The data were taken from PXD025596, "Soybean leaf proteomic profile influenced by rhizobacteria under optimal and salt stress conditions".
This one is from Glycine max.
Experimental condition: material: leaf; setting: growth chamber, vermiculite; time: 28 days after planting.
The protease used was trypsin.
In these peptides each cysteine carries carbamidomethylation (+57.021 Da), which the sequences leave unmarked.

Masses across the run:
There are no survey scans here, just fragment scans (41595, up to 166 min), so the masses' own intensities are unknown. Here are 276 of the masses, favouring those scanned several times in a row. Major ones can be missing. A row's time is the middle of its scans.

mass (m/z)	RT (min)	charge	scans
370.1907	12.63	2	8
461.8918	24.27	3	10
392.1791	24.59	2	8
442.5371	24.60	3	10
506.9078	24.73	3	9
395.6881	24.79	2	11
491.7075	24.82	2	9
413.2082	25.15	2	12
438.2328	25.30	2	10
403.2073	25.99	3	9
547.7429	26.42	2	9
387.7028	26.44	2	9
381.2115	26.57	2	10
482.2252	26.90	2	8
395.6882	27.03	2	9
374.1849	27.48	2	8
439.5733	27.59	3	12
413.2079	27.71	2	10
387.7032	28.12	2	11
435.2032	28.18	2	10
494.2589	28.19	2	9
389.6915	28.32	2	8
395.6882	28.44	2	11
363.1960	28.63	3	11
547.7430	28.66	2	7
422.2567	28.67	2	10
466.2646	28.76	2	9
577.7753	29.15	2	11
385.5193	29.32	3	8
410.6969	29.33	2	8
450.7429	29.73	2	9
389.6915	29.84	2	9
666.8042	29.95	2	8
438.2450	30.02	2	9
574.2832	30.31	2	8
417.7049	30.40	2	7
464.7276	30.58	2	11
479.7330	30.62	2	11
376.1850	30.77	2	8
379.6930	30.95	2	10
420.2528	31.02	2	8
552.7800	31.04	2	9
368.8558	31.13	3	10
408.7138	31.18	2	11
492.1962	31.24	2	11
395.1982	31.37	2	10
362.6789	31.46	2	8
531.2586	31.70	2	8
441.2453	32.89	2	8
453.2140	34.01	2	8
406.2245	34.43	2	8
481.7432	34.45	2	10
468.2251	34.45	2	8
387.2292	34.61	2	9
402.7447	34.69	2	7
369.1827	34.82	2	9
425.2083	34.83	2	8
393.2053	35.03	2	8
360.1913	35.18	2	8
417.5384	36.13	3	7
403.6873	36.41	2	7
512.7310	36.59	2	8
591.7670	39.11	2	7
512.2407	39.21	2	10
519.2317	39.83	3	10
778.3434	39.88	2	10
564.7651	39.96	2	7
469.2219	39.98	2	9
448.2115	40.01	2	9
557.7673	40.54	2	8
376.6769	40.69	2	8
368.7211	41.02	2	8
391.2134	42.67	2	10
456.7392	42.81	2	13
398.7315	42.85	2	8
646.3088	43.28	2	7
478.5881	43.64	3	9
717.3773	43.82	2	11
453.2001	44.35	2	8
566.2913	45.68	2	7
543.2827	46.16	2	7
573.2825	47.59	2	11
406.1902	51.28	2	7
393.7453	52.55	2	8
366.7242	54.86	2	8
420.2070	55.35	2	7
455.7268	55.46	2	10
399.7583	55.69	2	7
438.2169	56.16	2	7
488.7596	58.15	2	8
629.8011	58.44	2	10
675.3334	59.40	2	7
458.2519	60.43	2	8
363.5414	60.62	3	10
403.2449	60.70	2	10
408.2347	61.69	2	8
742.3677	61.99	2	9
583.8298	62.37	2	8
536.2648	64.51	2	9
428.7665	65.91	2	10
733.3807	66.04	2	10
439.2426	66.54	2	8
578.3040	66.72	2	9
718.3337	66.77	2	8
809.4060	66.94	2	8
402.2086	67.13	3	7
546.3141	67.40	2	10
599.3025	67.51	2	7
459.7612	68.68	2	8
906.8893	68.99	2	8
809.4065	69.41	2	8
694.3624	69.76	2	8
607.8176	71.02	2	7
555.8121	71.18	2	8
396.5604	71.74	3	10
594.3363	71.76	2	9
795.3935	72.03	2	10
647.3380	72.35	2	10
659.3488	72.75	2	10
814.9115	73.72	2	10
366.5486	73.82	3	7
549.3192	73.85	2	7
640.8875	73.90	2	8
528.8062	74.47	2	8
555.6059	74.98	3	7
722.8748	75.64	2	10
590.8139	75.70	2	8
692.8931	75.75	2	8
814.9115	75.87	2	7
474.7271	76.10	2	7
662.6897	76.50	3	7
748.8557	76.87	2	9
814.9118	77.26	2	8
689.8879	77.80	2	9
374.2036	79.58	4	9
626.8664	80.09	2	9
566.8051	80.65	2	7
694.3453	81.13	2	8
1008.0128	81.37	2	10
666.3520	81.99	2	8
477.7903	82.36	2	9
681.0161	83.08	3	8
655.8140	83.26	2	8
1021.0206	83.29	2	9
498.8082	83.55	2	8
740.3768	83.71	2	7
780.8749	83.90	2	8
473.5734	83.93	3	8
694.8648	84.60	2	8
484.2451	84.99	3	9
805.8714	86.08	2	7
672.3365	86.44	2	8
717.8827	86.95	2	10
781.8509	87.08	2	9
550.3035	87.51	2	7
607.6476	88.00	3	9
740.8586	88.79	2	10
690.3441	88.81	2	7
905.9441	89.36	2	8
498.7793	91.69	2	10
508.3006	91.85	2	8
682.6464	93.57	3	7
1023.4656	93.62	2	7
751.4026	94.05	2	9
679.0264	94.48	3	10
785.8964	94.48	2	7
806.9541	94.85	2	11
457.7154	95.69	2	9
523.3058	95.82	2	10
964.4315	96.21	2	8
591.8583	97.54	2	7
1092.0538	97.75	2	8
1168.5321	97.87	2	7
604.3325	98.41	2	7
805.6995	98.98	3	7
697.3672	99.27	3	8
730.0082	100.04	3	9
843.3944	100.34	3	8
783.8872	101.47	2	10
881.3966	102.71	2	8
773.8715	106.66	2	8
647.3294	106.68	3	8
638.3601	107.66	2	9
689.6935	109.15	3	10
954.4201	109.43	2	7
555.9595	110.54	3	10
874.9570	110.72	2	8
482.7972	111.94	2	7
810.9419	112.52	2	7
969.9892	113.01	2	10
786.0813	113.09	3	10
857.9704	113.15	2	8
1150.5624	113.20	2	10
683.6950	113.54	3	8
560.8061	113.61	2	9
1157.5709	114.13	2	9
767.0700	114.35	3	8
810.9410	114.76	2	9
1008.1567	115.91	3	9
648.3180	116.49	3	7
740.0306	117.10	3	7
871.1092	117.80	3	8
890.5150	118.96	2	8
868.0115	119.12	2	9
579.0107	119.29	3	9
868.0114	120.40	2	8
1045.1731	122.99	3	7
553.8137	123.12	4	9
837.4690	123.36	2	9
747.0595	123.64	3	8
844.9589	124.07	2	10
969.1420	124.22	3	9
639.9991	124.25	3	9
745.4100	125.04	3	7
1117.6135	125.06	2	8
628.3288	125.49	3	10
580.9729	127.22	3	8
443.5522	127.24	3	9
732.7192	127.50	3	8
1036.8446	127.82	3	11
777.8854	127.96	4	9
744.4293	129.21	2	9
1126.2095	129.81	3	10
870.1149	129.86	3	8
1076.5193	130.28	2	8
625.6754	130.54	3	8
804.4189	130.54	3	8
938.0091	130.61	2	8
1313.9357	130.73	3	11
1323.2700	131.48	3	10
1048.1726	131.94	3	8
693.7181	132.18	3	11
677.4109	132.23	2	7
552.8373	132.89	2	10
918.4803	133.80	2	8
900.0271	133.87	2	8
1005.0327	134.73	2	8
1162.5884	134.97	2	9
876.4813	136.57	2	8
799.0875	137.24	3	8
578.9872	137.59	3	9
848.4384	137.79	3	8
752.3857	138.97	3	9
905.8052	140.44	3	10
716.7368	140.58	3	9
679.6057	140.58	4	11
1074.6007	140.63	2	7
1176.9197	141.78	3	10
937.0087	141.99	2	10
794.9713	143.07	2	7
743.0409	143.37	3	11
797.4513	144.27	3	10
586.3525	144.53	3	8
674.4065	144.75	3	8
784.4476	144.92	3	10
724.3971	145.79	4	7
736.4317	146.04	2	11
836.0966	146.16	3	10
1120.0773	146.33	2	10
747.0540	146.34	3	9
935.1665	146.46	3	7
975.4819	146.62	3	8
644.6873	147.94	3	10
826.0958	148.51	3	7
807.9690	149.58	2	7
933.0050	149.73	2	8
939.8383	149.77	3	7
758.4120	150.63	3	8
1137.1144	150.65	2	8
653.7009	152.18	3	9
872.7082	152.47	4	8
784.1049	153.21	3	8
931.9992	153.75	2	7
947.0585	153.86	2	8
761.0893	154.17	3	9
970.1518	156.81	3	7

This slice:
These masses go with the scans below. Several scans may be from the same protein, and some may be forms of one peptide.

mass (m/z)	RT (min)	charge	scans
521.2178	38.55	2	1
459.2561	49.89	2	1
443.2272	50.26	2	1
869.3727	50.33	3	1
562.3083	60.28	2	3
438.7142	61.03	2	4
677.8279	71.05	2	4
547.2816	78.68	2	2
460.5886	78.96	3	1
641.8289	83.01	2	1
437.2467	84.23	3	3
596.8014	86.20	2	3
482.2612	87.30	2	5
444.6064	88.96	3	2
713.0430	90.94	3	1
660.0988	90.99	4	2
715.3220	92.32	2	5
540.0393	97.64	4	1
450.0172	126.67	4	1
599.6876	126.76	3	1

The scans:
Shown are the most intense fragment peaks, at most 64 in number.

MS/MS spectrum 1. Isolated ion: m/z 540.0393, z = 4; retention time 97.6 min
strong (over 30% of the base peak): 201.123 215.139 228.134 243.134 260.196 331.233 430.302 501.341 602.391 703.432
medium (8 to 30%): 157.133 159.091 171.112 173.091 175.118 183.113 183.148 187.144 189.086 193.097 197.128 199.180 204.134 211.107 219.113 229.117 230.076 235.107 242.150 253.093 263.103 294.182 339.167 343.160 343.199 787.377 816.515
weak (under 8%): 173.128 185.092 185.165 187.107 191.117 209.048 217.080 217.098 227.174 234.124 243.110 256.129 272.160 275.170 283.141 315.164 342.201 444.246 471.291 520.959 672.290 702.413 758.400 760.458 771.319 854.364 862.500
Top candidate: LEVQYFHDHATLTTAVALK
Certainty: 99%
Alternative assignments: none close
Source protein: Uncharacterized protein (LOC100818855, C6TAH8)
Marked peaks: 215.139 -> a2 | 243.134 -> b2 | 331.233 -> y3 | 260.196 -> y2 | 602.391 -> y6 | 703.432 -> y7 | 501.341 -> y5 | 430.302 -> y4 | 816.515 -> y8 | 242.150 -> int AVA | 343.199 -> int TAVA | 272.160 -> int TAV | 342.201 -> b3

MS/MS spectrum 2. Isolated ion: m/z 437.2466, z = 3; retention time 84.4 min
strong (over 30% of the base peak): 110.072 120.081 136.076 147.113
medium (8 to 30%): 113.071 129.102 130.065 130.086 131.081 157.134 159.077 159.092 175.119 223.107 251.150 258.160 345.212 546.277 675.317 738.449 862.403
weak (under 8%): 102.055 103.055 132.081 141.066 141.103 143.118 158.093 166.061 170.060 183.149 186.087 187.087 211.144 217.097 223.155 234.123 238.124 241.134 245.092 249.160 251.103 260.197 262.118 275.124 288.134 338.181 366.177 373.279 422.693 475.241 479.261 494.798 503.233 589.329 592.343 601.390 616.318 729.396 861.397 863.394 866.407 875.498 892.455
Top candidate: ASYLHHLDLLK
Certainty: 99%
Alternative assignments: none close
Source protein: Uncharacterized protein (LOC100818855, C6TAH8)
Marked peaks: 136.076 -> imm(Y) | 110.072 -> imm(H) | 147.113 -> y1 | 129.102 -> y1-H2O | 130.086 -> y1-NH3 | 131.081 -> a2 | 738.449 -> y6 | 159.077 -> b2 | 260.197 -> y2 | 503.233 -> int HHLD | 366.177 -> int HLD | 601.390 -> y5 | 373.279 -> y3 | 479.261 -> int HLDL | 875.498 -> y7 | 141.066 -> b2-H2O | 494.798 -> y8^2
Probably mixed in: FNALWEAHYR [z=3] - 175.119 -> y1 | 262.118 -> b2 | 338.181 -> y2 | 475.241 -> y3 | 546.277 -> y4 | 675.317 -> y5 | 861.397 -> y6

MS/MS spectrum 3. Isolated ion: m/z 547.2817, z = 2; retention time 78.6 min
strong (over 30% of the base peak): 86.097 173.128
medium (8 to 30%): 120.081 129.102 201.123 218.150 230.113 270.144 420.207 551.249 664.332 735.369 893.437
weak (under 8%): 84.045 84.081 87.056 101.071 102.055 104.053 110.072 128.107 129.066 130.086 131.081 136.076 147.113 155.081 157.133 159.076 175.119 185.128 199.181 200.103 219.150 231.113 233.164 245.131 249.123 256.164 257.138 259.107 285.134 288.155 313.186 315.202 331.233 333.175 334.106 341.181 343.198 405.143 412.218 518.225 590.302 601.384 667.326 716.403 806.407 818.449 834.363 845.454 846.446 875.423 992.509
Top candidate: SLSAALMSDAK
Certainty: 99%
Alternative assignments: none close
Source protein: Thylakoid lumenal 17.4 kDa protein, chloroplastic (LOC100785667, I1KAV5)
Marked peaks: 173.128 -> a2 | 86.097 -> imm(L/I) | 201.123 -> b2 | 893.437 -> y9 | 218.150 -> y2 | 551.249 -> y5 | 420.207 -> y4 | 735.369 -> y7 | 664.332 -> y6 | 230.113 -> int SAA | 129.102 -> y1-H2O | 270.144 -> b3-H2O | 147.113 -> y1 | 159.076 -> int SA | 131.081 -> int SA-CO | 343.198 -> int LSAA | 84.081 -> imm(K-NH3) | 333.175 -> y3 | 806.407 -> y8 | 157.133 -> int AL-CO | 288.155 -> b3 | 185.128 -> int AL | 341.181 -> b4-H2O | 130.086 -> y1-NH3 | 334.106 -> int MSD | 104.053 -> imm(M) | 875.423 -> y9-H2O | 245.131 -> int LM | 405.143 -> int MSDA | 412.218 -> b5-H2O | 256.164 -> int AAL

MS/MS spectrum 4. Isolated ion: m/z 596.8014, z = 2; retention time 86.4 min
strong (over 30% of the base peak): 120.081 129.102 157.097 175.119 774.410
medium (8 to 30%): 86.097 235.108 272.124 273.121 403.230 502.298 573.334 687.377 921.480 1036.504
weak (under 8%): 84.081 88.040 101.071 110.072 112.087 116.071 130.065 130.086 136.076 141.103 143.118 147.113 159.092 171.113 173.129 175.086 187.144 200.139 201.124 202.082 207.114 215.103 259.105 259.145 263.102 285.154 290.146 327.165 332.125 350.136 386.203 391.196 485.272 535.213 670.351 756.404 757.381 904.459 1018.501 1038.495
Top candidate: GVDFSNAVLDR
Certainty: 99%
Alternative assignments: none close
Source protein: Thylakoid lumenal 17.4 kDa protein, chloroplastic (LOC100785667, I1KAV5)
Marked peaks: 129.102 -> a2 | 774.410 -> y7 | 157.097 -> b2 | 175.119 -> y1 | 120.081 -> imm(F) | 272.124 -> b3 | 235.108 -> int FS | 1036.504 -> y9 | 921.480 -> y8 | 687.377 -> y6 | 502.298 -> y4 | 403.230 -> y3 | 573.334 -> y5 | 86.097 -> imm(L/I) | 273.121 -> y2-NH3 | 290.146 -> y2 | 263.102 -> int DF | 215.103 -> int VD | 386.203 -> y3-NH3 | 88.040 -> imm(D) | 350.136 -> int DFS | 207.114 -> int FS-CO | 202.082 -> int SN | 143.118 -> int AV-CO | 757.381 -> y7-NH3 | 171.113 -> int AV | 112.087 -> imm(R-NH3) | 756.404 -> y7-H2O | 670.351 -> y6-NH3 | 332.125 -> int DFS-H2O | 485.272 -> y4-NH3 | 904.459 -> y8-NH3 | 285.154 -> int NAV

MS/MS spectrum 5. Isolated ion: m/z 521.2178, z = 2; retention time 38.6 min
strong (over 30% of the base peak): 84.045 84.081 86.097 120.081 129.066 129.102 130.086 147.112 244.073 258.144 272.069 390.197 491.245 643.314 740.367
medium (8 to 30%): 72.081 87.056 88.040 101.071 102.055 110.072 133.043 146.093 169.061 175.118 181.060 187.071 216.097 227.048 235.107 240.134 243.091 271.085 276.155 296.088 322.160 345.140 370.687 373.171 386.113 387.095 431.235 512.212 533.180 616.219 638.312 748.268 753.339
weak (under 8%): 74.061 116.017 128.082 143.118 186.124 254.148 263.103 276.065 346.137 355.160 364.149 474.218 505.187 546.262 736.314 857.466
Top candidate: QCDFTNEK
Certainty: 99%
Alternative assignments: none close
Source protein: Thylakoid lumenal 17.4 kDa protein, chloroplastic (LOC100785667, I1KAV5)
Marked peaks: 129.102 -> y1-H2O | 84.045 -> imm(E-H2O) | 84.081 -> imm(K-NH3) | 147.112 -> y1 | 120.081 -> imm(F) | 491.245 -> y4 | 258.144 -> y2-H2O | 130.086 -> y1-NH3 | 272.069 -> b2-NH3 | 390.197 -> y3 | 101.071 -> a1 | 88.040 -> imm(D) | 387.095 -> b3-NH3 | 753.339 -> y6 | 276.155 -> y2 | 638.312 -> y5 | 102.055 -> imm(E) | 386.113 -> b3-H2O | 512.212 -> precursor-H2O^2 | 373.171 -> y3-NH3 | 748.268 -> b6-H2O | 533.180 -> b4-H2O | 87.056 -> imm(N) | 271.085 -> b2-H2O | 133.043 -> imm(C(cam)) | 345.140 -> int TNE | 74.061 -> imm(T) | 364.149 -> int DFT | 474.218 -> y4-NH3 | 346.137 -> int DFT-H2O | 736.314 -> y6-NH3
Probably mixed in: EGIPPDQQR [z=2] - 175.118 -> y1 | 187.071 -> b2 | 431.235 -> y3 | 546.262 -> y4 | 643.314 -> y5 | 740.367 -> y6

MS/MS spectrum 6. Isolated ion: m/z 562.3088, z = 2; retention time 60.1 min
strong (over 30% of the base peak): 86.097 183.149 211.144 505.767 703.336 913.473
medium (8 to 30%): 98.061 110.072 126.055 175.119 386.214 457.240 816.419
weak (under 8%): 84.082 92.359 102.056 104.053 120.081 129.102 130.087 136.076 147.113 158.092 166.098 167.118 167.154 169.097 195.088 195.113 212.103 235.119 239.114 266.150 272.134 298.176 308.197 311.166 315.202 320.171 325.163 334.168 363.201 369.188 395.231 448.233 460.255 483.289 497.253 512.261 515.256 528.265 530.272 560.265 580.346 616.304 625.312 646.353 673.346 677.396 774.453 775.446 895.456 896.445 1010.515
Top candidate: LPPLSTEPNR
Certainty: 99%
Alternative assignments: none close
Source protein: Thylakoid lumenal 17.4 kDa protein, chloroplastic (LOC100785667, I1KAV5)
Marked peaks: 913.473 -> y8 | 183.149 -> a2 | 505.767 -> y9^2 | 703.336 -> y6 | 86.097 -> imm(L/I) | 211.144 -> b2 | 386.214 -> y3 | 816.419 -> y7 | 457.240 -> y8^2 | 175.119 -> y1 | 308.197 -> b3 | 195.113 -> int PP | 369.188 -> y3-NH3 | 616.304 -> y5 | 895.456 -> y8-H2O | 896.445 -> y8-NH3 | 515.256 -> y4 | 528.265 -> int PLSTE | 298.176 -> int PLS | 167.118 -> int PP-CO | 448.233 -> y8-H2O^2 | 395.231 -> int PPLS | 102.056 -> imm(E) | 272.134 -> y2-NH3 | 212.103 -> int PN | 158.092 -> y1-NH3

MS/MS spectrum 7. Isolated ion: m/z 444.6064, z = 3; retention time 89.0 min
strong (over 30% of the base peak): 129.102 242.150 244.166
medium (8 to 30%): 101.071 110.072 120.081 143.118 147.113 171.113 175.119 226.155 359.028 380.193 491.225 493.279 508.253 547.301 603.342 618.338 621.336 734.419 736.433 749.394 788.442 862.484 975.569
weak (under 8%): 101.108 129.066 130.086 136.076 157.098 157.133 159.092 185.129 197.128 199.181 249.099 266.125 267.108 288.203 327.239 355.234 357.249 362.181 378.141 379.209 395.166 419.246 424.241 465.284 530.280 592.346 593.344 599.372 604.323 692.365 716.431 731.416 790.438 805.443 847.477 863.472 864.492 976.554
Top candidate: LGALLQHEIIPK
Certainty: 99%
Alternative assignments: none close
Source protein: Uncharacterized protein (LOC100818855, C6TAH8)
Marked peaks: 244.166 -> y2 | 242.150 -> b3 | 129.102 -> y1-H2O | 171.113 -> b2 | 147.113 -> y1 | 226.155 -> y2-H2O | 143.118 -> a2 | 110.072 -> imm(H) | 862.484 -> b8 | 493.279 -> int HEII | 380.193 -> int HEI | 508.253 -> int LQHE | 975.569 -> b9 | 736.433 -> y6 | 101.071 -> imm(Q) | 157.133 -> int AL-CO | 267.108 -> int HE | 130.086 -> y1-NH3 | 864.492 -> y7 | 357.249 -> y3 | 362.181 -> int HEI-H2O | 185.129 -> int AL | 249.099 -> int HE-H2O | 355.234 -> b4 | 101.108 -> imm(K) | 424.241 -> y7-NH3^2 | 395.166 -> int QHE | 129.066 -> int GA | 266.125 -> int QH | 327.239 -> a4 | 379.209 -> int LQH | 599.372 -> y5
Probably mixed in: VGLAQMLR [z=2] - 157.098 -> b2 | 175.119 -> y1 | 288.203 -> y2 | 419.246 -> y3 | 547.301 -> y4 | 618.338 -> y5 | 788.442 -> y7

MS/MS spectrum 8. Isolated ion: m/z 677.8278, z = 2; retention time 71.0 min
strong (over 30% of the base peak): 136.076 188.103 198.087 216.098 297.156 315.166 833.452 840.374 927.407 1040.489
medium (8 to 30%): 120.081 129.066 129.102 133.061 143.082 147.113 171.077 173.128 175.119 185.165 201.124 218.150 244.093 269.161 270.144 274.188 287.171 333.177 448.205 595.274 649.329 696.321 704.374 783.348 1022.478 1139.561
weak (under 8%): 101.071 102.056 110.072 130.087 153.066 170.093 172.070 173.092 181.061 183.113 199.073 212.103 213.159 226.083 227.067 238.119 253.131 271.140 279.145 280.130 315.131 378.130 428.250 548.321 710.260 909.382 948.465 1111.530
Top candidate: NTVLSGSTFDDAK
Certainty: 99%
Alternative assignments: none close
Source protein: Thylakoid lumenal 17.4 kDa protein, chloroplastic (LOC100785667, I1KAV5)
Marked peaks: 216.098 -> b2 | 198.087 -> b2-H2O | 297.156 -> b3-H2O | 927.407 -> y9 | 188.103 -> a2 | 315.166 -> b3 | 1040.489 -> y10 | 840.374 -> y8 | 218.150 -> y2 | 333.177 -> y3 | 448.205 -> y4 | 129.102 -> y1-H2O | 201.124 -> y2-NH3 | 1139.561 -> y11 | 185.165 -> int VL-CO | 147.113 -> y1 | 595.274 -> y5 | 287.171 -> a3 | 120.081 -> imm(F) | 696.321 -> y6 | 783.348 -> y7 | 1022.478 -> b10 | 213.159 -> int VL | 199.073 -> b2-NH3 | 130.087 -> y1-NH3 | 428.250 -> b4 | 378.130 -> int FDD

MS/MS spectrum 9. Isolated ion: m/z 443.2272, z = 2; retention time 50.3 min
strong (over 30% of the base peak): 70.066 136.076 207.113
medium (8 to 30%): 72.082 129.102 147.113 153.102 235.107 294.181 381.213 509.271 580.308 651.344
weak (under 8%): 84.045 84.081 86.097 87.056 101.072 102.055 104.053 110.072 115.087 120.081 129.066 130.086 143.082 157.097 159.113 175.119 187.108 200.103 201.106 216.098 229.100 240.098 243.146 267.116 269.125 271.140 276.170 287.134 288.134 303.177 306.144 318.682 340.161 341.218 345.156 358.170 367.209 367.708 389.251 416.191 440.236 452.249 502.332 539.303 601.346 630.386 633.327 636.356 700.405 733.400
Top candidate: AYAAGASFK
Certainty: 99%
Alternative assignments: none close
Source protein: Thylakoid lumenal 17.4 kDa protein, chloroplastic (LOC100785667, I1KAV5)
Marked peaks: 136.076 -> imm(Y) | 207.113 -> a2 | 235.107 -> b2 | 651.344 -> y7 | 580.308 -> y6 | 294.181 -> y2 | 381.213 -> y3 | 509.271 -> y5 | 129.102 -> y1-H2O | 147.113 -> y1 | 120.081 -> imm(F) | 306.144 -> b3 | 416.191 -> b5-H2O | 200.103 -> int AAG | 130.086 -> y1-NH3 | 84.081 -> imm(K-NH3) | 216.098 -> int GAS | 115.087 -> int AA-CO | 143.082 -> int AA | 271.140 -> int AAGA | 129.066 -> int AG | 101.072 -> int AG-CO | 276.170 -> y2-H2O | 288.134 -> b3-H2O | 287.134 -> int AGAS | 452.249 -> y4

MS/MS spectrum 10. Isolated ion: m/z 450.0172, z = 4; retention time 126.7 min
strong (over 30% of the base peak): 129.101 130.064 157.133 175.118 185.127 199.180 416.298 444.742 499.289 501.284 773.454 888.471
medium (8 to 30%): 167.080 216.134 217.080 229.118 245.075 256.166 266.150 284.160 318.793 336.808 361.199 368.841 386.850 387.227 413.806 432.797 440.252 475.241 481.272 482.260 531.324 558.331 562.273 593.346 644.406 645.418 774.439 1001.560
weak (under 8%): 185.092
Top candidate: SKPSVLALIDELDKLR
Certainty: 99%
Alternative assignments: none close
Source protein: Glycine-rich protein (LOC100816406, I1JBS3)
Marked peaks: 888.471 -> y7 | 157.133 -> int LA-CO | 416.298 -> y3 | 444.742 -> y7^2 | 773.454 -> y6 | 175.118 -> y1 | 499.289 -> b5 | 501.284 -> y8^2 | 185.127 -> int LA | 644.406 -> y5 | 531.324 -> y4 | 1001.560 -> y8 | 482.260 -> b5-NH3 | 284.160 -> int PSV | 266.150 -> int PSV-H2O | 593.346 -> y10^2 | 216.134 -> b2 | 245.075 -> int DE | 167.080 -> int PS-H2O | 229.118 -> int ID | 481.272 -> b5-H2O | 387.227 -> y6^2 | 217.080 -> int DE-CO | 185.092 -> int PS

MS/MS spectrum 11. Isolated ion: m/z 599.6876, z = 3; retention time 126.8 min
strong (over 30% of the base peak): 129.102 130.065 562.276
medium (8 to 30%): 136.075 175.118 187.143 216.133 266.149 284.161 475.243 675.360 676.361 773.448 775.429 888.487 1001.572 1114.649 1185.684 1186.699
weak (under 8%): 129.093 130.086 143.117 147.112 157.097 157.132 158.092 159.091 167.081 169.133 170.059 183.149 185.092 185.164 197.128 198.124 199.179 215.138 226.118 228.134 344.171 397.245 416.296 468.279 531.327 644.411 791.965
Same neutral mass as scan 10, in a different charge state and at about the same time. Shared peaks include scan 10's b2, y1, y3, y4, y5, y6, y7 and y8.
Top candidate: SKPSVLALIDELDKLR
Certainty: 98%
Alternative assignments: none close
Source protein: Glycine-rich protein (LOC100816406, I1JBS3)
Marked peaks: 888.487 -> y7 | 266.149 -> int PSV-H2O | 284.161 -> int PSV | 175.118 -> y1 | 1185.684 -> y10 | 1001.572 -> y8 | 773.448 -> y6 | 1114.649 -> y9 | 216.133 -> b2 | 468.279 -> int PSVLA | 644.411 -> y5 | 531.327 -> y4 | 416.296 -> y3 | 198.124 -> b2-H2O | 397.245 -> int PSVL | 158.092 -> y1-NH3 | 157.097 -> b3^2

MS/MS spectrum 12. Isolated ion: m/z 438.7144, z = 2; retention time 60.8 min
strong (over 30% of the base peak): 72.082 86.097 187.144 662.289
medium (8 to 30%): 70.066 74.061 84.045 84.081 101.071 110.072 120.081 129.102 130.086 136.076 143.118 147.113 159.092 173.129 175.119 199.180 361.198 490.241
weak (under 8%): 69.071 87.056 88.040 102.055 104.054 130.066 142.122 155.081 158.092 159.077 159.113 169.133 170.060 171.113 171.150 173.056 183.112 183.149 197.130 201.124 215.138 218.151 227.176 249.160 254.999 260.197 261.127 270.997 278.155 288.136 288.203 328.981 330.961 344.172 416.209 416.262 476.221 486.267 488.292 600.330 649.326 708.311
Top candidate: TIGDEWR
Certainty: 95%
Alternative assignments: none close
Source protein: Thylakoid lumenal 17.4 kDa protein, chloroplastic (LOC100785667, I1KAV5)
Marked peaks: 187.144 -> a2 | 86.097 -> imm(L/I) | 662.289 -> y5 | 143.118 -> int IG-CO | 175.119 -> y1 | 74.061 -> a1 | 361.198 -> y2 | 84.045 -> imm(E-H2O) | 159.092 -> imm(W) | 490.241 -> y3 | 102.055 -> imm(E) | 215.138 -> b2 | 158.092 -> y1-NH3 | 171.113 -> int IG | 344.172 -> y2-NH3 | 88.040 -> imm(D) | 197.130 -> b2-H2O | 173.056 -> int GD

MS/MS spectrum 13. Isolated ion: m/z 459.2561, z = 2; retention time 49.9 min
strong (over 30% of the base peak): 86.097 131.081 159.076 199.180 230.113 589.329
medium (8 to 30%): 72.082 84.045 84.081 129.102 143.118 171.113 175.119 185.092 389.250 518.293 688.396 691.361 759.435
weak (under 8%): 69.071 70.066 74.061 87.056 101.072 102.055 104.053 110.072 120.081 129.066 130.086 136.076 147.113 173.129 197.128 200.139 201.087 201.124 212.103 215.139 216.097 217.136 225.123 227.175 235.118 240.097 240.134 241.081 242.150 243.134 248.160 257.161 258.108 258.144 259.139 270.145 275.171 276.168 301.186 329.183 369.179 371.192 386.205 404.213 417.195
Top candidate: SAAVAEITR
Certainty: 99%
Alternative assignments: none close
Source protein: Uncharacterized protein (LOC100818855, C6TAH8)
Marked peaks: 86.097 -> imm(L/I) | 159.076 -> b2 | 589.329 -> y5 | 131.081 -> a2 | 230.113 -> b3 | 143.118 -> int AV-CO | 72.082 -> imm(V) | 688.396 -> y6 | 759.435 -> y7 | 84.045 -> imm(E-H2O) | 518.293 -> y4 | 171.113 -> int AV | 175.119 -> y1 | 389.250 -> y3 | 102.055 -> imm(E) | 259.139 -> y2-NH3 | 74.061 -> imm(T) | 215.139 -> int IT | 201.087 -> int AE | 301.186 -> a4 | 243.134 -> int EI | 276.168 -> y2 | 242.150 -> int AAV | 212.103 -> b3-H2O | 329.183 -> b4 | 197.128 -> int IT-H2O | 225.123 -> int EI-H2O | 371.192 -> int AVAE

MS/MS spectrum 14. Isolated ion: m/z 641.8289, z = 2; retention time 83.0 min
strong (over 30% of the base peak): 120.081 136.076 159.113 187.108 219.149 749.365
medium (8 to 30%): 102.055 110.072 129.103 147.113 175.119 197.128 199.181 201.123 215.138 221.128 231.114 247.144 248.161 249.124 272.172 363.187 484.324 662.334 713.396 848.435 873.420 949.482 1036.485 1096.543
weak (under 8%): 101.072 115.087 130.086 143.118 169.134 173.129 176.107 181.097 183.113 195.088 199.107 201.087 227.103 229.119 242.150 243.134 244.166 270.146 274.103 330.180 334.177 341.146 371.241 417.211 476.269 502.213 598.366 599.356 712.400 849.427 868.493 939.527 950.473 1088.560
Top candidate: SVFTVSGEIDTK
Certainty: 99%
Alternative assignments: none close
Source protein: Uncharacterized protein (LOC100818855, C6TAH8)
Marked peaks: 120.081 -> imm(F) | 159.113 -> a2 | 219.149 -> int VF-CO | 187.108 -> b2 | 749.365 -> y7 | 248.161 -> y2 | 129.103 -> y1-H2O | 201.123 -> int TV | 215.138 -> int EI-CO | 949.482 -> y9 | 221.128 -> int FT-CO | 231.114 -> int FT-H2O | 848.435 -> y8 | 147.113 -> y1 | 249.124 -> int FT | 662.334 -> y6 | 102.055 -> imm(E) | 247.144 -> int VF | 363.187 -> y3 | 1096.543 -> y10 | 417.211 -> b4-H2O | 173.129 -> int TV-CO | 476.269 -> y4 | 229.119 -> int ID | 274.103 -> int SGE | 243.134 -> int EI | 130.086 -> y1-NH3 | 334.177 -> b3 | 183.113 -> int TV-H2O

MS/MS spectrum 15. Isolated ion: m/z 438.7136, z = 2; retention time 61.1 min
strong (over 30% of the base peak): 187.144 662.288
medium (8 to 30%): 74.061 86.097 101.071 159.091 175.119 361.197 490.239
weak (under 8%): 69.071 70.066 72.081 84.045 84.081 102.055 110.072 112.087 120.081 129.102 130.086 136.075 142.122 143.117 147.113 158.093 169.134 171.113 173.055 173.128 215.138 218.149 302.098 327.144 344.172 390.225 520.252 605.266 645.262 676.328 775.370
The same precursor as scan 12 and at about the same time. The peaks in common include scan 12's b2, y1, y2, y3 and y5.
Top candidate: TIGDEWR
Certainty: 99%
Alternative assignments: none close
Source protein: Thylakoid lumenal 17.4 kDa protein, chloroplastic (LOC100785667, I1KAV5)
Marked peaks: 187.144 -> a2 | 662.288 -> y5 | 86.097 -> imm(L/I) | 361.197 -> y2 | 490.239 -> y3 | 175.119 -> y1 | 74.061 -> a1 | 159.091 -> imm(W) | 215.138 -> b2 | 143.117 -> int IG-CO | 84.045 -> imm(E-H2O) | 344.172 -> y2-NH3 | 158.093 -> y1-NH3 | 102.055 -> imm(E) | 605.266 -> y4 | 645.262 -> y5-NH3 | 302.098 -> int GDE | 171.113 -> int IG | 173.055 -> int GD | 775.370 -> y6 | 112.087 -> imm(R-NH3)

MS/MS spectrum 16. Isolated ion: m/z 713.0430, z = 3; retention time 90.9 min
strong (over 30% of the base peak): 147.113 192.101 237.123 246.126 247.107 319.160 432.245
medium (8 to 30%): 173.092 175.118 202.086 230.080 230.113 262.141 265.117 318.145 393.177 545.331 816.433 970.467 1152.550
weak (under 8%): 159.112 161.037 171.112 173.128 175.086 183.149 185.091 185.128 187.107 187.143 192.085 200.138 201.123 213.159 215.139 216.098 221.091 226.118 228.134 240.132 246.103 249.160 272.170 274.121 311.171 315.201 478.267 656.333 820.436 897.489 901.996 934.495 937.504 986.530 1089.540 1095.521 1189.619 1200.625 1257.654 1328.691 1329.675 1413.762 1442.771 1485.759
Top candidate: YTAGISVTRPDSSASVILGDK
Certainty: 90%
Alternative assignments: none close
Source protein: Uncharacterized protein (LOC100818855, C6TAH8)
Marked peaks: 237.123 -> a2 | 247.107 -> b2-H2O | 319.160 -> y3 | 432.245 -> y4 | 147.113 -> y1 | 265.117 -> b2 | 545.331 -> y5 | 262.141 -> y2 | 816.433 -> y16^2 | 318.145 -> b3-H2O | 230.113 -> int TAG | 393.177 -> b4 | 173.092 -> int TA | 201.123 -> int IS | 187.107 -> int SV | 173.128 -> int IS-CO | 213.159 -> int VI | 171.112 -> int GI | 159.112 -> int SV-CO

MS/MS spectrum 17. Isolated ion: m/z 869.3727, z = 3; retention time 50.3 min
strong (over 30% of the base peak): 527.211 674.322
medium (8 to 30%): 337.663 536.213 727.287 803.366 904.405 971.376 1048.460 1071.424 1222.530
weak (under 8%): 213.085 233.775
Top candidate: HETETENETLAESSGSTEPNSNSR
Certainty: 90%
Alternative assignments: none close
Source protein: Glycine-rich protein (LOC100816406, I1JBS3)
Marked peaks: 674.322 -> y6 | 527.211 -> b9-H2O^2 | 1048.460 -> y10 | 1071.424 -> b9 | 803.366 -> y7 | 1222.530 -> y12 | 904.405 -> y8 | 536.213 -> b9^2 | 727.287 -> b6 | 337.663 -> y6^2

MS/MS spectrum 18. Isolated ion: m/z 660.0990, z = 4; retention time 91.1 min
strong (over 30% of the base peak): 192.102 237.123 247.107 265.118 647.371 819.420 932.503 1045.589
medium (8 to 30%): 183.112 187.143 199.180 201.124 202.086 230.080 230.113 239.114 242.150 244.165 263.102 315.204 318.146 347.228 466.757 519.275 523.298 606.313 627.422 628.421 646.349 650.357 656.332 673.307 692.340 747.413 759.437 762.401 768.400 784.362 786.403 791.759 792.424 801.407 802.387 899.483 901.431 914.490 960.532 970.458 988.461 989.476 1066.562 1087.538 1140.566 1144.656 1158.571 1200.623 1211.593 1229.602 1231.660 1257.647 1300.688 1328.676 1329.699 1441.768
Relative to scan 16, the neutral mass is about 500.26 Da heavier. Shared peaks include scan 16's b2. Moved by the same mass: scan 16's y1 to 647.371 (y6 here), y2 to 762.401 (y7 here), y3 to 819.420 (y8 here), y4 to 932.503 (y9 here), y5 to 1045.589 (y10 here).
Top candidate: YTAGISVTRPDSSASVILGDKGDSIK
Certainty: 90%
Alternative assignments: none close
Source protein: Uncharacterized protein (LOC100818855, C6TAH8)
Marked peaks: 819.420 -> y8 | 237.123 -> a2 | 932.503 -> y9 | 247.107 -> b2-H2O | 647.371 -> y6 | 1045.589 -> y10 | 265.118 -> b2 | 519.275 -> y5 | 466.757 -> y9^2 | 347.228 -> y3 | 318.146 -> b3-H2O | 201.124 -> int IS | 230.113 -> int TAG | 1066.562 -> y21^2 | 914.490 -> y9-H2O | 791.759 -> y24^3 | 1144.656 -> y11 | 523.298 -> y10^2 | 762.401 -> y7 | 802.387 -> y8-NH3 | 242.150 -> int AGI | 183.112 -> int IS-H2O | 801.407 -> y8-H2O

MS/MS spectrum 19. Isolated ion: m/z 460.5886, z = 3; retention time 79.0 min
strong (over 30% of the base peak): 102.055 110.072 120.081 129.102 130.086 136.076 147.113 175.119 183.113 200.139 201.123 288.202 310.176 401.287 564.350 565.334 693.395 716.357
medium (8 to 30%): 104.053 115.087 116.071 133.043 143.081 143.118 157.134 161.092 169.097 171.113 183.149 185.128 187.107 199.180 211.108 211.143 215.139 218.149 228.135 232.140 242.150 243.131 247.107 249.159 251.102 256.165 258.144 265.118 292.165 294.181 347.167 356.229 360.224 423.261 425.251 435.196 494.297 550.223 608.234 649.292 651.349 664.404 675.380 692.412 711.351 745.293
Top candidate: KGGLSTGDVAALYK
Certainty: 99%
Alternative assignments: none close
Source protein: Uncharacterized protein (LOC100818855, C6TAH8)
Marked peaks: 136.076 -> imm(Y) | 129.102 -> y1-H2O | 716.357 -> b8 | 147.113 -> y1 | 565.334 -> y5 | 310.176 -> y2 | 130.086 -> y1-NH3 | 494.297 -> y4 | 256.165 -> int AAL | 356.229 -> b4 | 423.261 -> y3 | 242.150 -> int VAA | 292.165 -> b7-H2O^2 | 425.251 -> b5-H2O | 228.135 -> int GGL | 258.144 -> int GLS | 664.404 -> y6 | 169.097 -> b2-NH3

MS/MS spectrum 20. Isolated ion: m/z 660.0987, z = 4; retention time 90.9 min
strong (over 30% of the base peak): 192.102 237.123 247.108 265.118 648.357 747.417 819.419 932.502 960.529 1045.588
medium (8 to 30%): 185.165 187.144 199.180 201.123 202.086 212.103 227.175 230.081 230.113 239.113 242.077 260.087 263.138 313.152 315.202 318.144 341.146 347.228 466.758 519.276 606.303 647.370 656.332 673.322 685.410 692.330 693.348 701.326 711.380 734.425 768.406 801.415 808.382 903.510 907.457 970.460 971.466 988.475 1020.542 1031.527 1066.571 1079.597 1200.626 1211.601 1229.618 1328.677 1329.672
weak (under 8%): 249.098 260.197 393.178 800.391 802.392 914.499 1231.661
The same precursor as scan 18 and at about the same time. Shared peaks include scan 18's y3, y5, y6, y8, y9, y9^2, y10 and y21^2.
Top candidate: YTAGISVTRPDSSASVILGDKGDSIK
Certainty: 90%
Alternative assignments: none close
Source protein: Uncharacterized protein (LOC100818855, C6TAH8)
Marked peaks: 819.419 -> y8 | 932.502 -> y9 | 237.123 -> a2 | 1045.588 -> y10 | 247.108 -> b2-H2O | 265.118 -> b2 | 647.370 -> y6 | 260.087 -> int GDS | 230.113 -> int TAG | 519.276 -> y5 | 466.758 -> y9^2 | 347.228 -> y3 | 242.077 -> int GDS-H2O | 711.380 -> y21^3 | 318.144 -> b3-H2O | 801.415 -> y8-H2O | 212.103 -> int TAG-H2O | 1066.571 -> y21^2 | 260.197 -> y2 | 393.178 -> b4 | 802.392 -> y8-NH3 | 914.499 -> y9-H2O

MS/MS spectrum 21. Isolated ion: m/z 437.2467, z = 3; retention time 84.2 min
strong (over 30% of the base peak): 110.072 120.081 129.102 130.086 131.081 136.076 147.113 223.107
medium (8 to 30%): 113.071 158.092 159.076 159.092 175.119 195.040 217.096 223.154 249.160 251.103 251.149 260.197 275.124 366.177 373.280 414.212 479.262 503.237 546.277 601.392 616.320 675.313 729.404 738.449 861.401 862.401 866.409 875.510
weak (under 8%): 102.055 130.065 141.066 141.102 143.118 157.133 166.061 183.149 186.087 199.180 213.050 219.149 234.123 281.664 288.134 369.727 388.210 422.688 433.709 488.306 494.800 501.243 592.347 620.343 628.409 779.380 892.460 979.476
Same precursor as scan 2 and at about the same time. Recurring here: scan 2's b2, y1, y2, y3, y5, y6, y7 and y8^2.
Top candidate: ASYLHHLDLLK
Certainty: 99%
Alternative assignments: none close
Source protein: Uncharacterized protein (LOC100818855, C6TAH8)
Marked peaks: 110.072 -> imm(H) | 136.076 -> imm(Y) | 147.113 -> y1 | 130.086 -> y1-NH3 | 129.102 -> y1-H2O | 131.081 -> a2 | 223.107 -> int SY-CO | 738.449 -> y6 | 251.149 -> int LH | 159.076 -> b2 | 260.197 -> y2 | 275.124 -> int HH | 503.237 -> int HHLD | 366.177 -> int HLD | 251.103 -> int SY | 373.280 -> y3 | 875.510 -> y7 | 223.154 -> int LH-CO | 479.262 -> int HLDL | 601.392 -> y5 | 414.212 -> int YLH | 488.306 -> y4 | 388.210 -> int LHH | 369.727 -> y6^2 | 494.800 -> y8^2 | 141.066 -> b2-H2O | 501.243 -> int SYLH

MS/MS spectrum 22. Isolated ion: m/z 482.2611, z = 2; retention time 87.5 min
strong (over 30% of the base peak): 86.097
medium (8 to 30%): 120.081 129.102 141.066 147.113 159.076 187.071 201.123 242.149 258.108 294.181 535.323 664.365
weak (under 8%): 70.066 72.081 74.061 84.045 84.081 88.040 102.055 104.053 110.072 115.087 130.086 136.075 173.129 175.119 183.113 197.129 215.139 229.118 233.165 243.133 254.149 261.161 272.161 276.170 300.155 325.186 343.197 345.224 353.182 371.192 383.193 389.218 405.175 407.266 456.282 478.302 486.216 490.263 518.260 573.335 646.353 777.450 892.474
Top candidate: ADLEGAIFK
Certainty: 99%
Alternative assignments: none close
Source protein: Thylakoid lumenal 17.4 kDa protein, chloroplastic (LOC100785667, I1KAV5)
Marked peaks: 86.097 -> imm(L/I) | 294.181 -> y2 | 535.323 -> y5 | 187.071 -> b2 | 159.076 -> a2 | 664.365 -> y6 | 120.081 -> imm(F) | 147.113 -> y1 | 201.123 -> int DL-CO | 129.102 -> y1-H2O | 242.149 -> int GAI | 258.108 -> int EGA | 215.139 -> int LE-CO | 371.192 -> int LEGA | 84.081 -> imm(K-NH3) | 777.450 -> y7 | 130.086 -> y1-NH3 | 407.266 -> y3 | 300.155 -> b3 | 243.133 -> int LE | 646.353 -> y6-H2O | 102.055 -> imm(E) | 276.170 -> y2-H2O | 229.118 -> int DL | 486.216 -> b5 | 84.045 -> imm(E-H2O) | 478.302 -> y4 | 272.161 -> a3 | 88.040 -> imm(D) | 892.474 -> y8 | 233.165 -> int IF-CO | 389.218 -> int GAIF | 261.161 -> int IF

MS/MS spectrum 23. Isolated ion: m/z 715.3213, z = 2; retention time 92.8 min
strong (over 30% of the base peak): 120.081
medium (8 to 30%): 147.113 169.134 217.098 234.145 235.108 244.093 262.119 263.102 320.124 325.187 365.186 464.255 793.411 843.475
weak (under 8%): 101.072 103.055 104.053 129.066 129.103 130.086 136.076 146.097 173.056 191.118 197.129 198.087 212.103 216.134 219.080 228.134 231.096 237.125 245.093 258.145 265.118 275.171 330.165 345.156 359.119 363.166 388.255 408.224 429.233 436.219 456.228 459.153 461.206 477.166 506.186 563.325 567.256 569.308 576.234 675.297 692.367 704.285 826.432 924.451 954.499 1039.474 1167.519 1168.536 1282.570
Top candidate: FDGADMTEVVMSK
Certainty: 99%
Alternative assignments: none close
Source protein: Thylakoid lumenal 17.4 kDa protein, chloroplastic (LOC100785667, I1KAV5)
Marked peaks: 120.081 -> imm(F) | 263.102 -> b2 | 320.124 -> b3 | 235.108 -> a2 | 365.186 -> y3 | 234.145 -> y2 | 464.255 -> y4 | 244.093 -> int DGA | 793.411 -> y7 | 147.113 -> y1 | 1039.474 -> y9 | 129.103 -> y1-H2O | 101.072 -> int GA-CO | 924.451 -> y8 | 563.325 -> y5 | 330.165 -> int TEV | 130.086 -> y1-NH3 | 359.119 -> int DGAD | 129.066 -> int GA | 173.056 -> int DG | 1282.570 -> y12 | 692.367 -> y6 | 477.166 -> int DMTE | 104.053 -> imm(M) | 231.096 -> int TE | 429.233 -> int TEVV | 245.093 -> b2-H2O | 506.186 -> b5 | 216.134 -> y2-H2O | 461.206 -> int MTEV | 219.080 -> int MS

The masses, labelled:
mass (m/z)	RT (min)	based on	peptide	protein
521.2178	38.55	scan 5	QCDFTNEK	Thylakoid lumenal 17.4 kDa protein, chloroplastic (I1KAV5)
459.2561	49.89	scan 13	SAAVAEITR	Uncharacterized protein (C6TAH8)
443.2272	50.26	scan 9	AYAAGASFK	Thylakoid lumenal 17.4 kDa protein, chloroplastic (I1KAV5)
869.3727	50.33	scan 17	HETETENETLAESSGSTEPNSNSR	Glycine-rich protein (I1JBS3)
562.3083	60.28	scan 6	LPPLSTEPNR	Thylakoid lumenal 17.4 kDa protein, chloroplastic (I1KAV5)
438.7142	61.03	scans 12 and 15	TIGDEWR	Thylakoid lumenal 17.4 kDa protein, chloroplastic (I1KAV5)
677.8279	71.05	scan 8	NTVLSGSTFDDAK	Thylakoid lumenal 17.4 kDa protein, chloroplastic (I1KAV5)
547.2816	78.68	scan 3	SLSAALMSDAK	Thylakoid lumenal 17.4 kDa protein, chloroplastic (I1KAV5)
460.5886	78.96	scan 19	KGGLSTGDVAALYK	Uncharacterized protein (C6TAH8)
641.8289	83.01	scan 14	SVFTVSGEIDTK	Uncharacterized protein (C6TAH8)
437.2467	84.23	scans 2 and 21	ASYLHHLDLLK	Uncharacterized protein (C6TAH8)
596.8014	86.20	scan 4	GVDFSNAVLDR	Thylakoid lumenal 17.4 kDa protein, chloroplastic (I1KAV5)
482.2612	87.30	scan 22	ADLEGAIFK	Thylakoid lumenal 17.4 kDa protein, chloroplastic (I1KAV5)
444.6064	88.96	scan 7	LGALLQHEIIPK	Uncharacterized protein (C6TAH8)
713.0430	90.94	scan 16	YTAGISVTRPDSSASVILGDK	Uncharacterized protein (C6TAH8)
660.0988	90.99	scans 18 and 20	YTAGISVTRPDSSASVILGDKGDSIK	Uncharacterized protein (C6TAH8)
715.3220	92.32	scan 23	FDGADMTEVVMSK	Thylakoid lumenal 17.4 kDa protein, chloroplastic (I1KAV5)
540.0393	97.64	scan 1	LEVQYFHDHATLTTAVALK	Uncharacterized protein (C6TAH8)
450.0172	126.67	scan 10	SKPSVLALIDELDKLR	Glycine-rich protein (I1JBS3)
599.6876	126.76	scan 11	SKPSVLALIDELDKLR	Glycine-rich protein (I1JBS3)

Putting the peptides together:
- Scans 1, 2, 7, 13, 14, 16, 18, 19, 20 and 21: 8 peptides of Uncharacterized protein (LOC100818855, C6TAH8). These scans cover residues 48-61, 106-124, 158-194, 196-204 and 237-260 of its 276 residues.
- Scans 3, 4, 5, 6, 8, 9, 12, 15, 22 and 23: 9 peptides of Thylakoid lumenal 17.4 kDa protein, chloroplastic (LOC100785667, I1KAV5). These scans cover residues 85-94, 119-126, 133-176, 182-203 and 227-233 of its 239 residues.
- Scans 10, 11 and 17: 2 peptides of Glycine-rich protein (LOC100816406, I1JBS3). These scans cover residues 59-74 and 97-120 of its 445 residues.